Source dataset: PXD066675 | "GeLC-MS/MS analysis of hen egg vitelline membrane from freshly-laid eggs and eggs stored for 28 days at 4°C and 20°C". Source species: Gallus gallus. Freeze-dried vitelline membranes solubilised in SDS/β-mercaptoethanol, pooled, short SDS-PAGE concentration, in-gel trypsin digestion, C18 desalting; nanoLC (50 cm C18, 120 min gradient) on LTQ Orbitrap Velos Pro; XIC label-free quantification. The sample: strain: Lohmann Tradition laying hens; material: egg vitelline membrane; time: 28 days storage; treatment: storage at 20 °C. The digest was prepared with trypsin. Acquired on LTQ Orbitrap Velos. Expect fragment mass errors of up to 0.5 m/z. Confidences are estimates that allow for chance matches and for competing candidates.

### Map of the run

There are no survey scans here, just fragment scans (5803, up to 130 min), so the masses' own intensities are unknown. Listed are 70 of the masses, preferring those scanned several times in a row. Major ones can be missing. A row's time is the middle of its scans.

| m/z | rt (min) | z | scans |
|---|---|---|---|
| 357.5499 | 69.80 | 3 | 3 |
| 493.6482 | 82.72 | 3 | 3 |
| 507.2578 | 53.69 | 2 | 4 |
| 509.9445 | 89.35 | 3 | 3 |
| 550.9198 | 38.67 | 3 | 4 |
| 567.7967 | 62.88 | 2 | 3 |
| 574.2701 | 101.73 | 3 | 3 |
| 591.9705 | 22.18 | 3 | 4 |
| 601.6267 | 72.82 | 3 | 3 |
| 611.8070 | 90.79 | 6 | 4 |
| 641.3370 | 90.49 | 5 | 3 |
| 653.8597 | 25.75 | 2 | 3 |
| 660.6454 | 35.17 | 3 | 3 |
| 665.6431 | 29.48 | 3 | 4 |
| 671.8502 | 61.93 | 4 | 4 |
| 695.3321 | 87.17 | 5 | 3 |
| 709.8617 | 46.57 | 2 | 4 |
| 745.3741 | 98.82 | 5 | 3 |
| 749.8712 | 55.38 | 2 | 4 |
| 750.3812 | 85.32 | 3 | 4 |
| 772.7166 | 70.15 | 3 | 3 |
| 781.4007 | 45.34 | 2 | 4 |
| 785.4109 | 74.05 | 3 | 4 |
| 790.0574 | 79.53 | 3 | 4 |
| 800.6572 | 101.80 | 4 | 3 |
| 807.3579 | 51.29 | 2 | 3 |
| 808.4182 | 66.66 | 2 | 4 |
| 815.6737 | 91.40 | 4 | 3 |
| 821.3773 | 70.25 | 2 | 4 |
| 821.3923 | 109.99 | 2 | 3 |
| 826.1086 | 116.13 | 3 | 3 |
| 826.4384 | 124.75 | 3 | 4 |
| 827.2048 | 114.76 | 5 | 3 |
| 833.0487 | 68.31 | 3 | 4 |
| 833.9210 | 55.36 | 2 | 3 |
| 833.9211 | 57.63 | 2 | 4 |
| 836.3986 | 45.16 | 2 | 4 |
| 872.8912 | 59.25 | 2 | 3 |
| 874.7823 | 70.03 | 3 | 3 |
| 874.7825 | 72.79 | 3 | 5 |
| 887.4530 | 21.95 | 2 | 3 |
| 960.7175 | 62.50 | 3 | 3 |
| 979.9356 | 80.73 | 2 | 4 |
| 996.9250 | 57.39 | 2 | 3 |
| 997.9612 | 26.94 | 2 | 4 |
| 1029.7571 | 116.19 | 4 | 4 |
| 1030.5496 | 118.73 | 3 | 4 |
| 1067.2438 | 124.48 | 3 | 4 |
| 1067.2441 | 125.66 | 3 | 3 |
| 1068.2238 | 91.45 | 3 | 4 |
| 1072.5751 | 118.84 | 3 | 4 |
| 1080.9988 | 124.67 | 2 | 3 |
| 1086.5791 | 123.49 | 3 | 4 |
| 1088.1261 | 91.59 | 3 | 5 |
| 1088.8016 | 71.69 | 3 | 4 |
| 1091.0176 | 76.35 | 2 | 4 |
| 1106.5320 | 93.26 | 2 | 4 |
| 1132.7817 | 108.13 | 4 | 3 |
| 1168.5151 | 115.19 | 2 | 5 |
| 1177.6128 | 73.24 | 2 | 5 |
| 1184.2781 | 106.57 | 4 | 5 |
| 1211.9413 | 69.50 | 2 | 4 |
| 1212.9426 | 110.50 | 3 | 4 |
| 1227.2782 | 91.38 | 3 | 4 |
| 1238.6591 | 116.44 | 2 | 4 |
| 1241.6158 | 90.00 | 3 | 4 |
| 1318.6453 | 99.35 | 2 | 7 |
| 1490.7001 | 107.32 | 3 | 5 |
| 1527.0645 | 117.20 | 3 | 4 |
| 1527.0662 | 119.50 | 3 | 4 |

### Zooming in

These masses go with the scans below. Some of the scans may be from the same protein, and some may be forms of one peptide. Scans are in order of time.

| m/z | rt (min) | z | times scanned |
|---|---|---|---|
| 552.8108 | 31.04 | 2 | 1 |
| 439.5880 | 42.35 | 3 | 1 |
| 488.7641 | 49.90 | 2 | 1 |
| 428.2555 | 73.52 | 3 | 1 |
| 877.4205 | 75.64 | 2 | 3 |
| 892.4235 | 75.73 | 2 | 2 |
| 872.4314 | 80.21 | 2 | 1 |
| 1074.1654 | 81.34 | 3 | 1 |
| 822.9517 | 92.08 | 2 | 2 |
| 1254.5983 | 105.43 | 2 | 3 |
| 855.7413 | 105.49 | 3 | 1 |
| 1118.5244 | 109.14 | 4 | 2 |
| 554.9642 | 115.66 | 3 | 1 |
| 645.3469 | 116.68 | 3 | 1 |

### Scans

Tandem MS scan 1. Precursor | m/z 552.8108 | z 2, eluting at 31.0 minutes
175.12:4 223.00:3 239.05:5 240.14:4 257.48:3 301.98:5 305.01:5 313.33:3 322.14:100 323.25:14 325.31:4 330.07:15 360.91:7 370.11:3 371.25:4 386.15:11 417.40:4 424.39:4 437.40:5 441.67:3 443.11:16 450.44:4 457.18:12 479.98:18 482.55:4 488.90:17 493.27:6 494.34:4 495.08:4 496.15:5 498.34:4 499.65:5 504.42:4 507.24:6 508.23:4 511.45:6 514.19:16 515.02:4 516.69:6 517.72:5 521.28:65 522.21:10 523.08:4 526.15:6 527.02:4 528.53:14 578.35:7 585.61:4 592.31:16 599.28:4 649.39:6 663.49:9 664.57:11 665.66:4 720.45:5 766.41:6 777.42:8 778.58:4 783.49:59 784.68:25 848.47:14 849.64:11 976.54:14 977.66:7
Peaks accounted for: 175.12 (y1 +R), 322.14 (y2 +F), 777.42 (y6), 848.47 (y7 +A), 976.54 (y8 +Q), 488.90 (y8^2), 783.49 (b7), 479.98 (y8-H2O^2), 766.41 (b7-NH3), 778.58 (y6 M+1), 784.68 (b7 M+1), 977.66 (y8 M+1)
Best match: KQAIQVDFR
Certainty: 0.99
Source protein: Alpha-2-macroglobulin like 1 (A2ML1, A0A8V0ZQ48)

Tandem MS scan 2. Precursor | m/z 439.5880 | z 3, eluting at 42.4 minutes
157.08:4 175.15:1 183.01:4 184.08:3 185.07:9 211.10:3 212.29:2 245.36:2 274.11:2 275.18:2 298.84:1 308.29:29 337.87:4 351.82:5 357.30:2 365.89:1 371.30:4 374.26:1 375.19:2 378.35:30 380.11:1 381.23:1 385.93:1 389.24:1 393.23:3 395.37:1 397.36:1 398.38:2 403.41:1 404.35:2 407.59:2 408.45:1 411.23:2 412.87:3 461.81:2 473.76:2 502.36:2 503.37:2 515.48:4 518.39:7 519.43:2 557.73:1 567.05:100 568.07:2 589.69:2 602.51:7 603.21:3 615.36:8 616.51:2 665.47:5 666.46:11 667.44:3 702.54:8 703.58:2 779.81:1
Peaks accounted for: 274.11 (y2 +VR), 371.30 (y3 +P), 615.36 (y5 +PM[+15.9949]), 393.23 (y7^2 +AV), 461.81 (y8^2 +H), 567.05 (y10^2 +PL), 378.35 (y10^3), 602.51 (y11^2 +A), 185.07 (b2 +IA), 702.54 (b7), 351.82 (b7^2), 473.76 (b9^2 +PM[+15.9949]), 308.29 (y5^2 or y8^3), 616.51 (y5 M+1), 703.58 (b7 M+1)
Best match: IAPLHAVPM[+15.9949]PVR
Certainty: 0.98
Source protein: OvoglobulinG2 type AA (G2, I0J172)

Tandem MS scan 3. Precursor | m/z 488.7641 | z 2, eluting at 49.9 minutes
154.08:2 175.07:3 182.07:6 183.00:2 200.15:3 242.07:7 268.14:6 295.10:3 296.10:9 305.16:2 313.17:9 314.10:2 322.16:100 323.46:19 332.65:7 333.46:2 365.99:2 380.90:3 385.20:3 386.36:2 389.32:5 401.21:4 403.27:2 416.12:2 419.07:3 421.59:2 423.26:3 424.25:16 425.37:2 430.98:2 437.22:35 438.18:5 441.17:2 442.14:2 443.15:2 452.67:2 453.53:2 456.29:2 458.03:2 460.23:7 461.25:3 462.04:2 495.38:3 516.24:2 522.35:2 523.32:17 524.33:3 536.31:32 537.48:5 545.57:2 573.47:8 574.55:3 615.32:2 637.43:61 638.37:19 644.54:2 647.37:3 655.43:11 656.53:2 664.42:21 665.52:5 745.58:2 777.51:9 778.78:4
Against scan 1, this peptide measures about 128.09 Da lighter. The peaks in common include that scan's y1, y2 and y6. Moved by the same mass: that scan's b7 to 655.43 (b6 here).
Peaks accounted for: 175.07 (y1 +R), 322.16 (y2 +F), 437.22 (y3 +D), 536.31 (y4 +V), 664.42 (y5 +Q), 332.65 (y5^2), 777.51 (y6 +I), 389.32 (y6^2), 200.15 (b2 +QA), 313.17 (b3 +I), 655.43 (b6 +QVD), 647.37 (y5-NH3), 182.07 (b2-H2O), 295.10 (b3-H2O), 296.10 (b3-NH3), 423.26 (b4-H2O), 424.25 (b4-NH3), 522.35 (b5-H2O), 523.32 (b5-NH3), 637.43 (b6-H2O), 425.37 (b4-NH3 M+1), 438.18 (y3 M+1), 524.33 (b5-NH3 M+1), 537.48 (y4 M+1), 656.53 (b6 M+1), 665.52 (y5 M+1)
Best match: QAIQVDFR
Certainty: 0.99
Source protein: Alpha-2-macroglobulin like 1 (A2ML1, A0A8V0ZQ48)

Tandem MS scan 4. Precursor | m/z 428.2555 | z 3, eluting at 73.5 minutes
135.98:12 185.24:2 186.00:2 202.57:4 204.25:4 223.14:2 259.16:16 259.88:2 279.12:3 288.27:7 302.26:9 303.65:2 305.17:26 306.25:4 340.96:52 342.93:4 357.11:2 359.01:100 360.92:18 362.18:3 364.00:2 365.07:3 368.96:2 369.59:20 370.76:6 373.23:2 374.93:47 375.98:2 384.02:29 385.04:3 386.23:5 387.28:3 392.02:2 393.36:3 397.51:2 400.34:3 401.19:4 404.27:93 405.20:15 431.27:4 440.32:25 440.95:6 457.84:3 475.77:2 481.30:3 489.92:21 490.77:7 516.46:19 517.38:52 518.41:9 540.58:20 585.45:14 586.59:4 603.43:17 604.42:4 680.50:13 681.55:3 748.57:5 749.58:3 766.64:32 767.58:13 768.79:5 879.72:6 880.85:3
Peaks accounted for: 204.25 (y2 +GK), 305.17 (y3 +T), 404.27 (y4 +V), 517.38 (y5 +L), 680.50 (y6 +Y), 340.96 (y6^2), 457.84 (y8^2 +FS), 369.59 (b3 +RVI), 516.46 (b4 +F), 603.43 (b5 +S), 302.26 (b5^2), 766.64 (b6 +Y), 384.02 (b6^2), 879.72 (b7 +L), 440.32 (b7^2), 489.92 (b8^2 +V), 540.58 (b9^2 +T), 288.27 (y3-NH3), 585.45 (b5-H2O), 374.93 (b6-H2O^2), 259.16 (y5^2 or b4^2), 135.98 (Y immonium), 370.76 (b3 M+1), 405.20 (y4 M+1), 518.41 (y5 M+1), 586.59 (b5-H2O M+1), 604.42 (b5 M+1), 681.55 (y6 M+1), 880.85 (b7 M+1)
Best match: RVIFSYLVTGK
Certainty: 0.99
Source protein: Alpha-2-macroglobulin like 1 (A2ML1, A0A8V0ZQ48)

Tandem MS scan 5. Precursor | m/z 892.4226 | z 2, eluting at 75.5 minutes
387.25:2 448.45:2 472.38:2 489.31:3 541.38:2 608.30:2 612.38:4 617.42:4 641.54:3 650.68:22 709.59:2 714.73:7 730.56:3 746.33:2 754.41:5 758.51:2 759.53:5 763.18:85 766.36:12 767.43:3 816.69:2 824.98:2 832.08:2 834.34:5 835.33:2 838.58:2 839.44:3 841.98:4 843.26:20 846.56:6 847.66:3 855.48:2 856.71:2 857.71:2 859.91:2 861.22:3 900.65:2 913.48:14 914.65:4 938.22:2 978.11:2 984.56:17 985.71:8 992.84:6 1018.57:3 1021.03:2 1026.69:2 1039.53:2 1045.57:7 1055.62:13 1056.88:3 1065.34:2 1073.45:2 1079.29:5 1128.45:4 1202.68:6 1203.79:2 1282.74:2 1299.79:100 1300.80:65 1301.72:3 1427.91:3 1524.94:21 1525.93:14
Peaks accounted for: 448.45 (y3 +SWR), 608.30 (y4 +C[+57.0215]), 766.36 (y6 +GT), 913.48 (y7 +F), 984.56 (y8 +A), 1055.62 (y9 +A), 1202.68 (y10 +F), 1299.79 (y11 +P), 650.68 (y11^2), 1427.91 (y12 +K), 1524.94 (y13 +P), 763.18 (y13^2), 843.26 (y14^2 +C[+57.0215]), 1018.57 (b9), 1282.74 (y11-NH3), 767.43 (y6 M+1), 914.65 (y7 M+1), 985.71 (y8 M+1), 1203.79 (y10 M+1), 1300.80 (y11 M+1), 1525.93 (y13 M+1)
Best match: VC[+57.0215]PKPFAAFGTC[+57.0215]SWR
Certainty: 0.99
Source protein: Gallinacin-11 (GAL11, Q6IV20)

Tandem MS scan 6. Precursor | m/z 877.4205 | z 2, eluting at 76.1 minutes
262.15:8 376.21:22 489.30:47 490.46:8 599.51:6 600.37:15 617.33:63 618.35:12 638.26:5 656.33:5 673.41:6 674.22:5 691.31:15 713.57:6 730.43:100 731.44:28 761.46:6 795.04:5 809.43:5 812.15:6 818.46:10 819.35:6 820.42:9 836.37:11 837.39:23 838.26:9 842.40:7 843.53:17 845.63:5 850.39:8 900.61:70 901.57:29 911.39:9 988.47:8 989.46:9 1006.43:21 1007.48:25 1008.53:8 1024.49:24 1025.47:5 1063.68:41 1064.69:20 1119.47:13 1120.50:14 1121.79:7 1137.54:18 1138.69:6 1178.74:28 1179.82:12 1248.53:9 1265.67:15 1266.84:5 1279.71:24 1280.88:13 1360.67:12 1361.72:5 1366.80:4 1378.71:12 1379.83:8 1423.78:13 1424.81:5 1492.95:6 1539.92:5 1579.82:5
Peaks accounted for: 262.15 (y2 +SR), 376.21 (y3 +N), 489.30 (y4 +I), 617.33 (y5 +Q), 730.43 (y6 +L), 843.53 (y7 +I), 900.61 (y8 +G), 1063.68 (y9 +Y), 1178.74 (y10 +D), 1279.71 (y11 +T), 1366.80 (y12 +S), 1423.78 (y13 +G), 820.42 (y15^2 +TD), 691.31 (b7), 911.39 (b9 +YG), 1024.49 (b10 +I), 1137.54 (b11 +L), 1265.67 (b12 +Q), 1378.71 (b13 +I), 1579.82 (b15 +NS), 599.51 (y5-H2O), 600.37 (y5-NH3), 713.57 (y6-NH3), 673.41 (b7-H2O), 836.37 (b8-H2O), 837.39 (b8-NH3), 1006.43 (b10-H2O), 1007.48 (b10-NH3), 1119.47 (b11-H2O), 1120.50 (b11-NH3), 1248.53 (b12-NH3), 1360.67 (b13-H2O), 490.46 (y4 M+1), 618.35 (y5 M+1), 731.44 (y6 M+1), 838.26 (b8-NH3 M+1), 901.57 (y8 M+1), 1008.53 (b10-NH3 M+1), 1025.47 (b10 M+1), 1064.69 (y9 M+1), 1138.69 (b11 M+1), 1179.82 (y10 M+1), 1266.84 (b12 M+1), 1280.88 (y11 M+1), 1379.83 (b13 M+1), 1424.81 (y13 M+1)
Best match: NTDGSTDYGILQINSR
Certainty: 0.99
Source protein: Lysozyme C (LYZ, P00698)

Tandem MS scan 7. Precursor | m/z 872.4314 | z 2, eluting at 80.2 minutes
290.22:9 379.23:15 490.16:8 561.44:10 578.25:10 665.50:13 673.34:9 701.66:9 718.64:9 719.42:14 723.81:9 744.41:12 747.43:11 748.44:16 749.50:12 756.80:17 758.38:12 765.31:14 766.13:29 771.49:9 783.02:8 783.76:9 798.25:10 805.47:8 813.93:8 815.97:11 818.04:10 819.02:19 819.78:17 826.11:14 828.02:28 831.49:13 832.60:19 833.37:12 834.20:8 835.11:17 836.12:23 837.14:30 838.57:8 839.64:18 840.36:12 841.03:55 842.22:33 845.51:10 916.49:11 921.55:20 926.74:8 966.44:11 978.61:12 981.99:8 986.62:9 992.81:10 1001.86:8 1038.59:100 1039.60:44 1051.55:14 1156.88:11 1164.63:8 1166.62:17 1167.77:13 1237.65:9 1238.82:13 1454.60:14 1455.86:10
Peaks accounted for: 290.22 (y2 +DR), 665.50 (y5 +FLD), 1038.59 (y8 +PYI), 1166.62 (y9 +K), 1237.65 (y10 +A), 379.23 (b3 +C[+57.0215]FA), 578.25 (b5 +QA), 966.44 (b8 +KPY), 1454.60 (b12), 490.16 (b4-NH3), 1039.60 (y8 M+1), 1167.77 (y9 M+1)
Best match: C[+57.0215]FAQAKPYIFLDDR
Certainty: 0.99
Source protein: Alpha-2-macroglobulin like 1 (A2ML1, A0A8V0ZQ48)

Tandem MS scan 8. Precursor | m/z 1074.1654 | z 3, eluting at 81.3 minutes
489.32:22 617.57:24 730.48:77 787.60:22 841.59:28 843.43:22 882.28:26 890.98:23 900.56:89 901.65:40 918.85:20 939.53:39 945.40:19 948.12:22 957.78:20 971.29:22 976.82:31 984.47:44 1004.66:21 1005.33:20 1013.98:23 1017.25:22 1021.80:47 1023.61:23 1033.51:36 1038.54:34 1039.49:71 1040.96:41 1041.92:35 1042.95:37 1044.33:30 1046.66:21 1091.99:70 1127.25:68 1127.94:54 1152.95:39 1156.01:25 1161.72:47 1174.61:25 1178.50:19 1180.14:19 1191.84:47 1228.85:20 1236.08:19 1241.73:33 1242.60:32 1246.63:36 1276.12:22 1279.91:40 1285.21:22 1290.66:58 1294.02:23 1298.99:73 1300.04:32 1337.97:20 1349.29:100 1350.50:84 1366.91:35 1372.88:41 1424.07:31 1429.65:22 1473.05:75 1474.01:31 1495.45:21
Compared with scan 6, the neutral mass is about 1466.65 Da heavier. Shared peaks include that scan's y4, y5, y6, y7, y8, y10 and y11.
Peaks accounted for: 489.32 (y4), 617.57 (y5 +Q), 730.48 (y6 +L), 843.43 (y7 +I), 900.56 (y8 +G), 1178.50 (y10 +DY), 1279.91 (y11 +T), 984.47 (y17^2), 1040.96 (y18^2 +N), 1091.99 (y19^2 +T), 1127.25 (y20^2 +A), 1241.73 (y22^2 +TQ), 1298.99 (y23^2 +N), 1429.65 (y25^2 +NF), 1473.05 (y26^2 +S), 1039.49 (b9), 971.29 (b17^2), 1021.80 (b18^2 +T), 1046.66 (y9-NH3), 918.85 (b16-H2O^2), 1366.91 (b24^2 or y12), 901.65 (y8 M+1)
Best match: FESNFNTQATNRNTD[+57.0215]GSTDYGILQINSR
Certainty: 0.65
Source protein: Lysozyme C (LYZ, P00698), if the peptide is right

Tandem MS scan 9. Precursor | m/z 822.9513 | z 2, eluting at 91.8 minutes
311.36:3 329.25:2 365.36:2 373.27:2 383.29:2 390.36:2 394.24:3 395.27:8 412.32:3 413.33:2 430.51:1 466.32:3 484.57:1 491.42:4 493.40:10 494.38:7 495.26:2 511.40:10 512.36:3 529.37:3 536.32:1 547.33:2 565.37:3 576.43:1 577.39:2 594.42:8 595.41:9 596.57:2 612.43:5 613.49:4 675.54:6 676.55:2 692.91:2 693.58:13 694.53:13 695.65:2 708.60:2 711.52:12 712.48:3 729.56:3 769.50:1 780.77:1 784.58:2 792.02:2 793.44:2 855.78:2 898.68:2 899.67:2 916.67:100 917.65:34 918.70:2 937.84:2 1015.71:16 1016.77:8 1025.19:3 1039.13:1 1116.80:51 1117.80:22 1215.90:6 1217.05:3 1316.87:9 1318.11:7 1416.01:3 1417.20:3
Peaks accounted for: 390.36 (y3 +GWK), 491.42 (y4 +T), 916.67 (y8), 1015.71 (y9 +V), 1116.80 (y10 +T), 1215.90 (y11 +V), 1316.87 (y12 +T), 1416.01 (y13 +V), 329.25 (b3 +QTV), 529.37 (b5 +TV), 729.56 (b7 +TV), 373.27 (y3-NH3), 898.68 (y8-H2O), 311.36 (b3-H2O), 412.32 (b4-H2O), 511.40 (b5-H2O), 612.43 (b6-H2O), 711.52 (b7-H2O), 917.65 (y8 M+1), 1016.77 (y9 M+1), 1117.80 (y10 M+1), 1217.05 (y11 M+1), 1417.20 (y13 M+1)
Best match: QTVTVTVPNTITGWK
Certainty: 0.99
Source protein: Alpha-2-macroglobulin like 1 (A2ML1, A0A8V0ZQ48)

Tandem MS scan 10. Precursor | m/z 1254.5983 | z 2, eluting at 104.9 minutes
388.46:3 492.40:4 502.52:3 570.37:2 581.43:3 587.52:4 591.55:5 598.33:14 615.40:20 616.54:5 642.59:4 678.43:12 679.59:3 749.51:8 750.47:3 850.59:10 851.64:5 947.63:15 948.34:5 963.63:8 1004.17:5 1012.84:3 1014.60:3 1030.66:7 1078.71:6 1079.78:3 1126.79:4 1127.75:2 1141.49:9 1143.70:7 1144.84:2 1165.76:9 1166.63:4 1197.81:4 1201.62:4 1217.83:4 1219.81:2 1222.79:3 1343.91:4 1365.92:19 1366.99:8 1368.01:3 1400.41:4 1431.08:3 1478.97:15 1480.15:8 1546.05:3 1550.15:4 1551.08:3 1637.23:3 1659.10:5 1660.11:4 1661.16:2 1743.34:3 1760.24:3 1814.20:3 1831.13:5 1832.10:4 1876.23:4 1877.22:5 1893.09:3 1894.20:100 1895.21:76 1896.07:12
Peaks accounted for: 492.40 (y4), 591.55 (y5 +V), 678.43 (y6 +S), 749.51 (y7 +A), 850.59 (y8 +T), 963.63 (y9 +I), 1078.71 (y10 +D), 1165.76 (y11 +S), 1365.92 (y13 +LS), 1478.97 (y14 +L), 1894.20 (y18), 947.63 (y18^2), 1004.17 (y19^2 +I), 1141.49 (y21^2 +C[+57.0215]N), 1197.81 (y22^2 +L), 388.46 (b3 +NLC[+57.0215]), 502.52 (b4 +N), 615.40 (b5 +I), 1030.66 (b9), 1143.70 (b10 +L), 1343.91 (b12 +LS), 1659.10 (b15 +SDI), 1831.13 (b17 +TA), 1876.23 (y18-H2O), 598.33 (b5-NH3), 1126.79 (b10-NH3), 587.52 (a5), 616.54 (b5 M+1), 679.59 (y6 M+1), 750.47 (y7 M+1), 851.64 (y8 M+1), 1079.78 (y10 M+1), 1127.75 (b10-NH3 M+1), 1144.84 (b10 M+1), 1166.63 (y11 M+1), 1366.99 (y13 M+1), 1480.15 (y14 M+1), 1660.11 (b15 M+1), 1832.10 (b17 M+1), 1895.21 (y18 M+1)
Best match: NLC[+57.0215]NIPC[+57.0215]SALLSSDITASVNC[+57.0215]AK
Certainty: 0.99
Source protein: Lysozyme C (LYZ, P00698)

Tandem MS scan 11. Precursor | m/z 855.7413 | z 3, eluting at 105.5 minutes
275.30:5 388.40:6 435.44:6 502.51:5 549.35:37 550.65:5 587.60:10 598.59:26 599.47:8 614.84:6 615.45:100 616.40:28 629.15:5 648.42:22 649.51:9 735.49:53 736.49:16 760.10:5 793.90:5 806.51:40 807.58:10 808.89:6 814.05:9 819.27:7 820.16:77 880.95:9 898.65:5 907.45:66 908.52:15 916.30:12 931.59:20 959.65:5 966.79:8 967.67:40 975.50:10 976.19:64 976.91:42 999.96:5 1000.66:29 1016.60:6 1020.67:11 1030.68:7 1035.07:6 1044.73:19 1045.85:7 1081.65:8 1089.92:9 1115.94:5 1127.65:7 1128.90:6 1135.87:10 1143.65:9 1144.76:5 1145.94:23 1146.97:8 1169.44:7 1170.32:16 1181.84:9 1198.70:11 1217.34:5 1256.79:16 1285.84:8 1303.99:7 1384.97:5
Peaks accounted for: -
Best match: none found

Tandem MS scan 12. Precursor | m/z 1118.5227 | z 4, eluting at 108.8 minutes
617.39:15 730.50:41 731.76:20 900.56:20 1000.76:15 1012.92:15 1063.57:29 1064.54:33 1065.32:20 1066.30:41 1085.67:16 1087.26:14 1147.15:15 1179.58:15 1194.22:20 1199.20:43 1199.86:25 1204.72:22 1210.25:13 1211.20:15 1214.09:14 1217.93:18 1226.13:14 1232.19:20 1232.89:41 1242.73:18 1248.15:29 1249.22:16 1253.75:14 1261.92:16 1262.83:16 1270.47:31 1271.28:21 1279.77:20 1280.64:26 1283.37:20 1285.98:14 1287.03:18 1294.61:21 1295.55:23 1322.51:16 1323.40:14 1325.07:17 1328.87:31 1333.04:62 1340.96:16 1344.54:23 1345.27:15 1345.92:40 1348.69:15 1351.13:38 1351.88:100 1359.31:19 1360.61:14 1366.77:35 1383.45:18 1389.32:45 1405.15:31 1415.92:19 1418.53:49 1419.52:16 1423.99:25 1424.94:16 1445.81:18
Peaks accounted for: 617.39 (y5), 730.50 (y6 +L), 900.56 (y8 +GI), 1063.57 (y9 +Y), 1279.77 (y11 +TD), 1366.77 (y12 +S), 1270.47 (y23^2), 1344.54 (y24^2 +F), 1199.20 (y32^3), 1232.19 (y33^3 +V), 1351.13 (y36^3 +GNW), 1179.58 (b11), 1359.31 (b24^2)
Best match: GYSLGNWVC[+57.0215]AAKFESNFNTQATNRN[+0.9840]TDGSTDYGILQINSR
Certainty: 0.25
Runners-up: GYSLGNWVC[+57.0215]AAKFESNFNTQATN[+0.9840]RNTDGSTDYGILQINSR - 0.20; GYSLGNWVC[+57.0215]AAKFESNFN[+0.9840]TQATNRNTDGSTDYGILQINSR - 0.15; GYSLGNWVC[+57.0215]AAKFESNFNTQ[+0.9840]ATNRNTDGSTDYGILQINSR - 0.05
The fragments leave the site open.
Source protein: Lysozyme C (LYZ, P00698), if the peptide is right

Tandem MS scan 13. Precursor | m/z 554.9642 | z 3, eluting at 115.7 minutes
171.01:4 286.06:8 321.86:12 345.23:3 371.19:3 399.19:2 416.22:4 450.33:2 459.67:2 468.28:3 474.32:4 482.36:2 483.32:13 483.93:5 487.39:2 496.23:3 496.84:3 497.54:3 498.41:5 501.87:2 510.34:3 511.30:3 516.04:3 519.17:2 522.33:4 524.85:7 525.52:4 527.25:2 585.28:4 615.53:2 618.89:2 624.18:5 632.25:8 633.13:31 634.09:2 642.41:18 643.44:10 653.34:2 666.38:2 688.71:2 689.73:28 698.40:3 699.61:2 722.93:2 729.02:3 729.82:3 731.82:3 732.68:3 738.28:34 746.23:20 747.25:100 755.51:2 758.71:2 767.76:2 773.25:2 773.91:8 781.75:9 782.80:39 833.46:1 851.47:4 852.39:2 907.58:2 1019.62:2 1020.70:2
Peaks accounted for: -
Best match: unidentified

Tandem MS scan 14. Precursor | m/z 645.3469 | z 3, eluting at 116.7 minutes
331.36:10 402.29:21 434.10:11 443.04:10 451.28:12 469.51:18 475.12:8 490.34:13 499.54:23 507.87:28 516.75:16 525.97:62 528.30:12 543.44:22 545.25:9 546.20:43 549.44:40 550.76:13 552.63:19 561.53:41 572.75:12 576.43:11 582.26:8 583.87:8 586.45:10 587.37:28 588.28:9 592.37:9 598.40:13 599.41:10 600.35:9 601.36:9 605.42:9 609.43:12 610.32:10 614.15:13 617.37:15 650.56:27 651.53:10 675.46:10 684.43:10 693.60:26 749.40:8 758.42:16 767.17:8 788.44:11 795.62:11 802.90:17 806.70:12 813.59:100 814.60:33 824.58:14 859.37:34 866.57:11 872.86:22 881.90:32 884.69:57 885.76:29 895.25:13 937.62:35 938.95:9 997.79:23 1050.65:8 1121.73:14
Peaks accounted for: 331.36 (y3 +LAK), 402.29 (y4 +A), 549.44 (y5 +F), 650.56 (y6 +T), 813.59 (y7 +Y), 884.69 (y8 +A), 443.04 (y8^2), 997.79 (y9 +L), 499.54 (y9^2), 881.90 (y16^2), 824.58 (b8), 937.62 (b9 +L), 469.51 (b9^2), 1050.65 (b10 +L), 525.97 (b10^2), 1121.73 (b11 +A), 561.53 (b11^2), 693.60 (b13^2 +YT), 767.17 (b14^2 +F), 859.37 (b16^2 +AL), 795.62 (y7-H2O), 651.53 (y6 M+1), 814.60 (y7 M+1), 885.76 (y8 M+1)
Best match: ATSTYTQALLAYTFALAK
Certainty: 0.99
Source protein: Alpha-2-macroglobulin like 1 (A2ML1, A0A8V0ZQ48)

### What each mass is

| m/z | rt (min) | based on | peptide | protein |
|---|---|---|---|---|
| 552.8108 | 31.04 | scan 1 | KQAIQVDFR | A2ML1 |
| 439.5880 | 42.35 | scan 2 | IAPLHAVPM[+15.9949]PVR | OvoglobulinG2 type AA (I0J172) |
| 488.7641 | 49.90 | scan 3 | QAIQVDFR | A2ML1 |
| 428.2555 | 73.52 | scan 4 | RVIFSYLVTGK | A2ML1 |
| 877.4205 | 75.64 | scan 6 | NTDGSTDYGILQINSR | LYZ |
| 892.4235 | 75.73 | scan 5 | VC[+57.0215]PKPFAAFGTC[+57.0215]SWR | GAL11 |
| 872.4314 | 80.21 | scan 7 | C[+57.0215]FAQAKPYIFLDDR | A2ML1 |
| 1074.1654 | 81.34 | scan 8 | FESNFNTQATNRNTD[+57.0215]GSTDYGILQINSR (uncertain) | LYZ, if the peptide is right |
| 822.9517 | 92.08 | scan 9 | QTVTVTVPNTITGWK | A2ML1 |
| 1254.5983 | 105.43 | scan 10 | NLC[+57.0215]NIPC[+57.0215]SALLSSDITASVNC[+57.0215]AK | LYZ |
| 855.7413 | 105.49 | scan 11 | unknown | - |
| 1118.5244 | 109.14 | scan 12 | GYSLGNWVC[+57.0215]AAKFESNFNTQATNRN[+0.9840]TDGSTDYGILQINSR (only a guess) | LYZ, if the peptide is right |
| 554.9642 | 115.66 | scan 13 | unknown | - |
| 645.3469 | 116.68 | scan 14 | ATSTYTQALLAYTFALAK | A2ML1 |

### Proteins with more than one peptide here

- Scans 1, 3, 4, 7, 9 and 14: 6 peptides of Alpha-2-macroglobulin like 1 (A2ML1, A0A8V0ZQ48). These scans cover residues 44-52, 64-74, 325-339, 619-632 and 706-723 of its 1028 residues.
- Scans 6 and 10: 2 peptides of Lysozyme C (LYZ, P00698). These scans cover residues 64-79 and 92-114 of its 147 residues. Scans 8 and 12 may belong here too.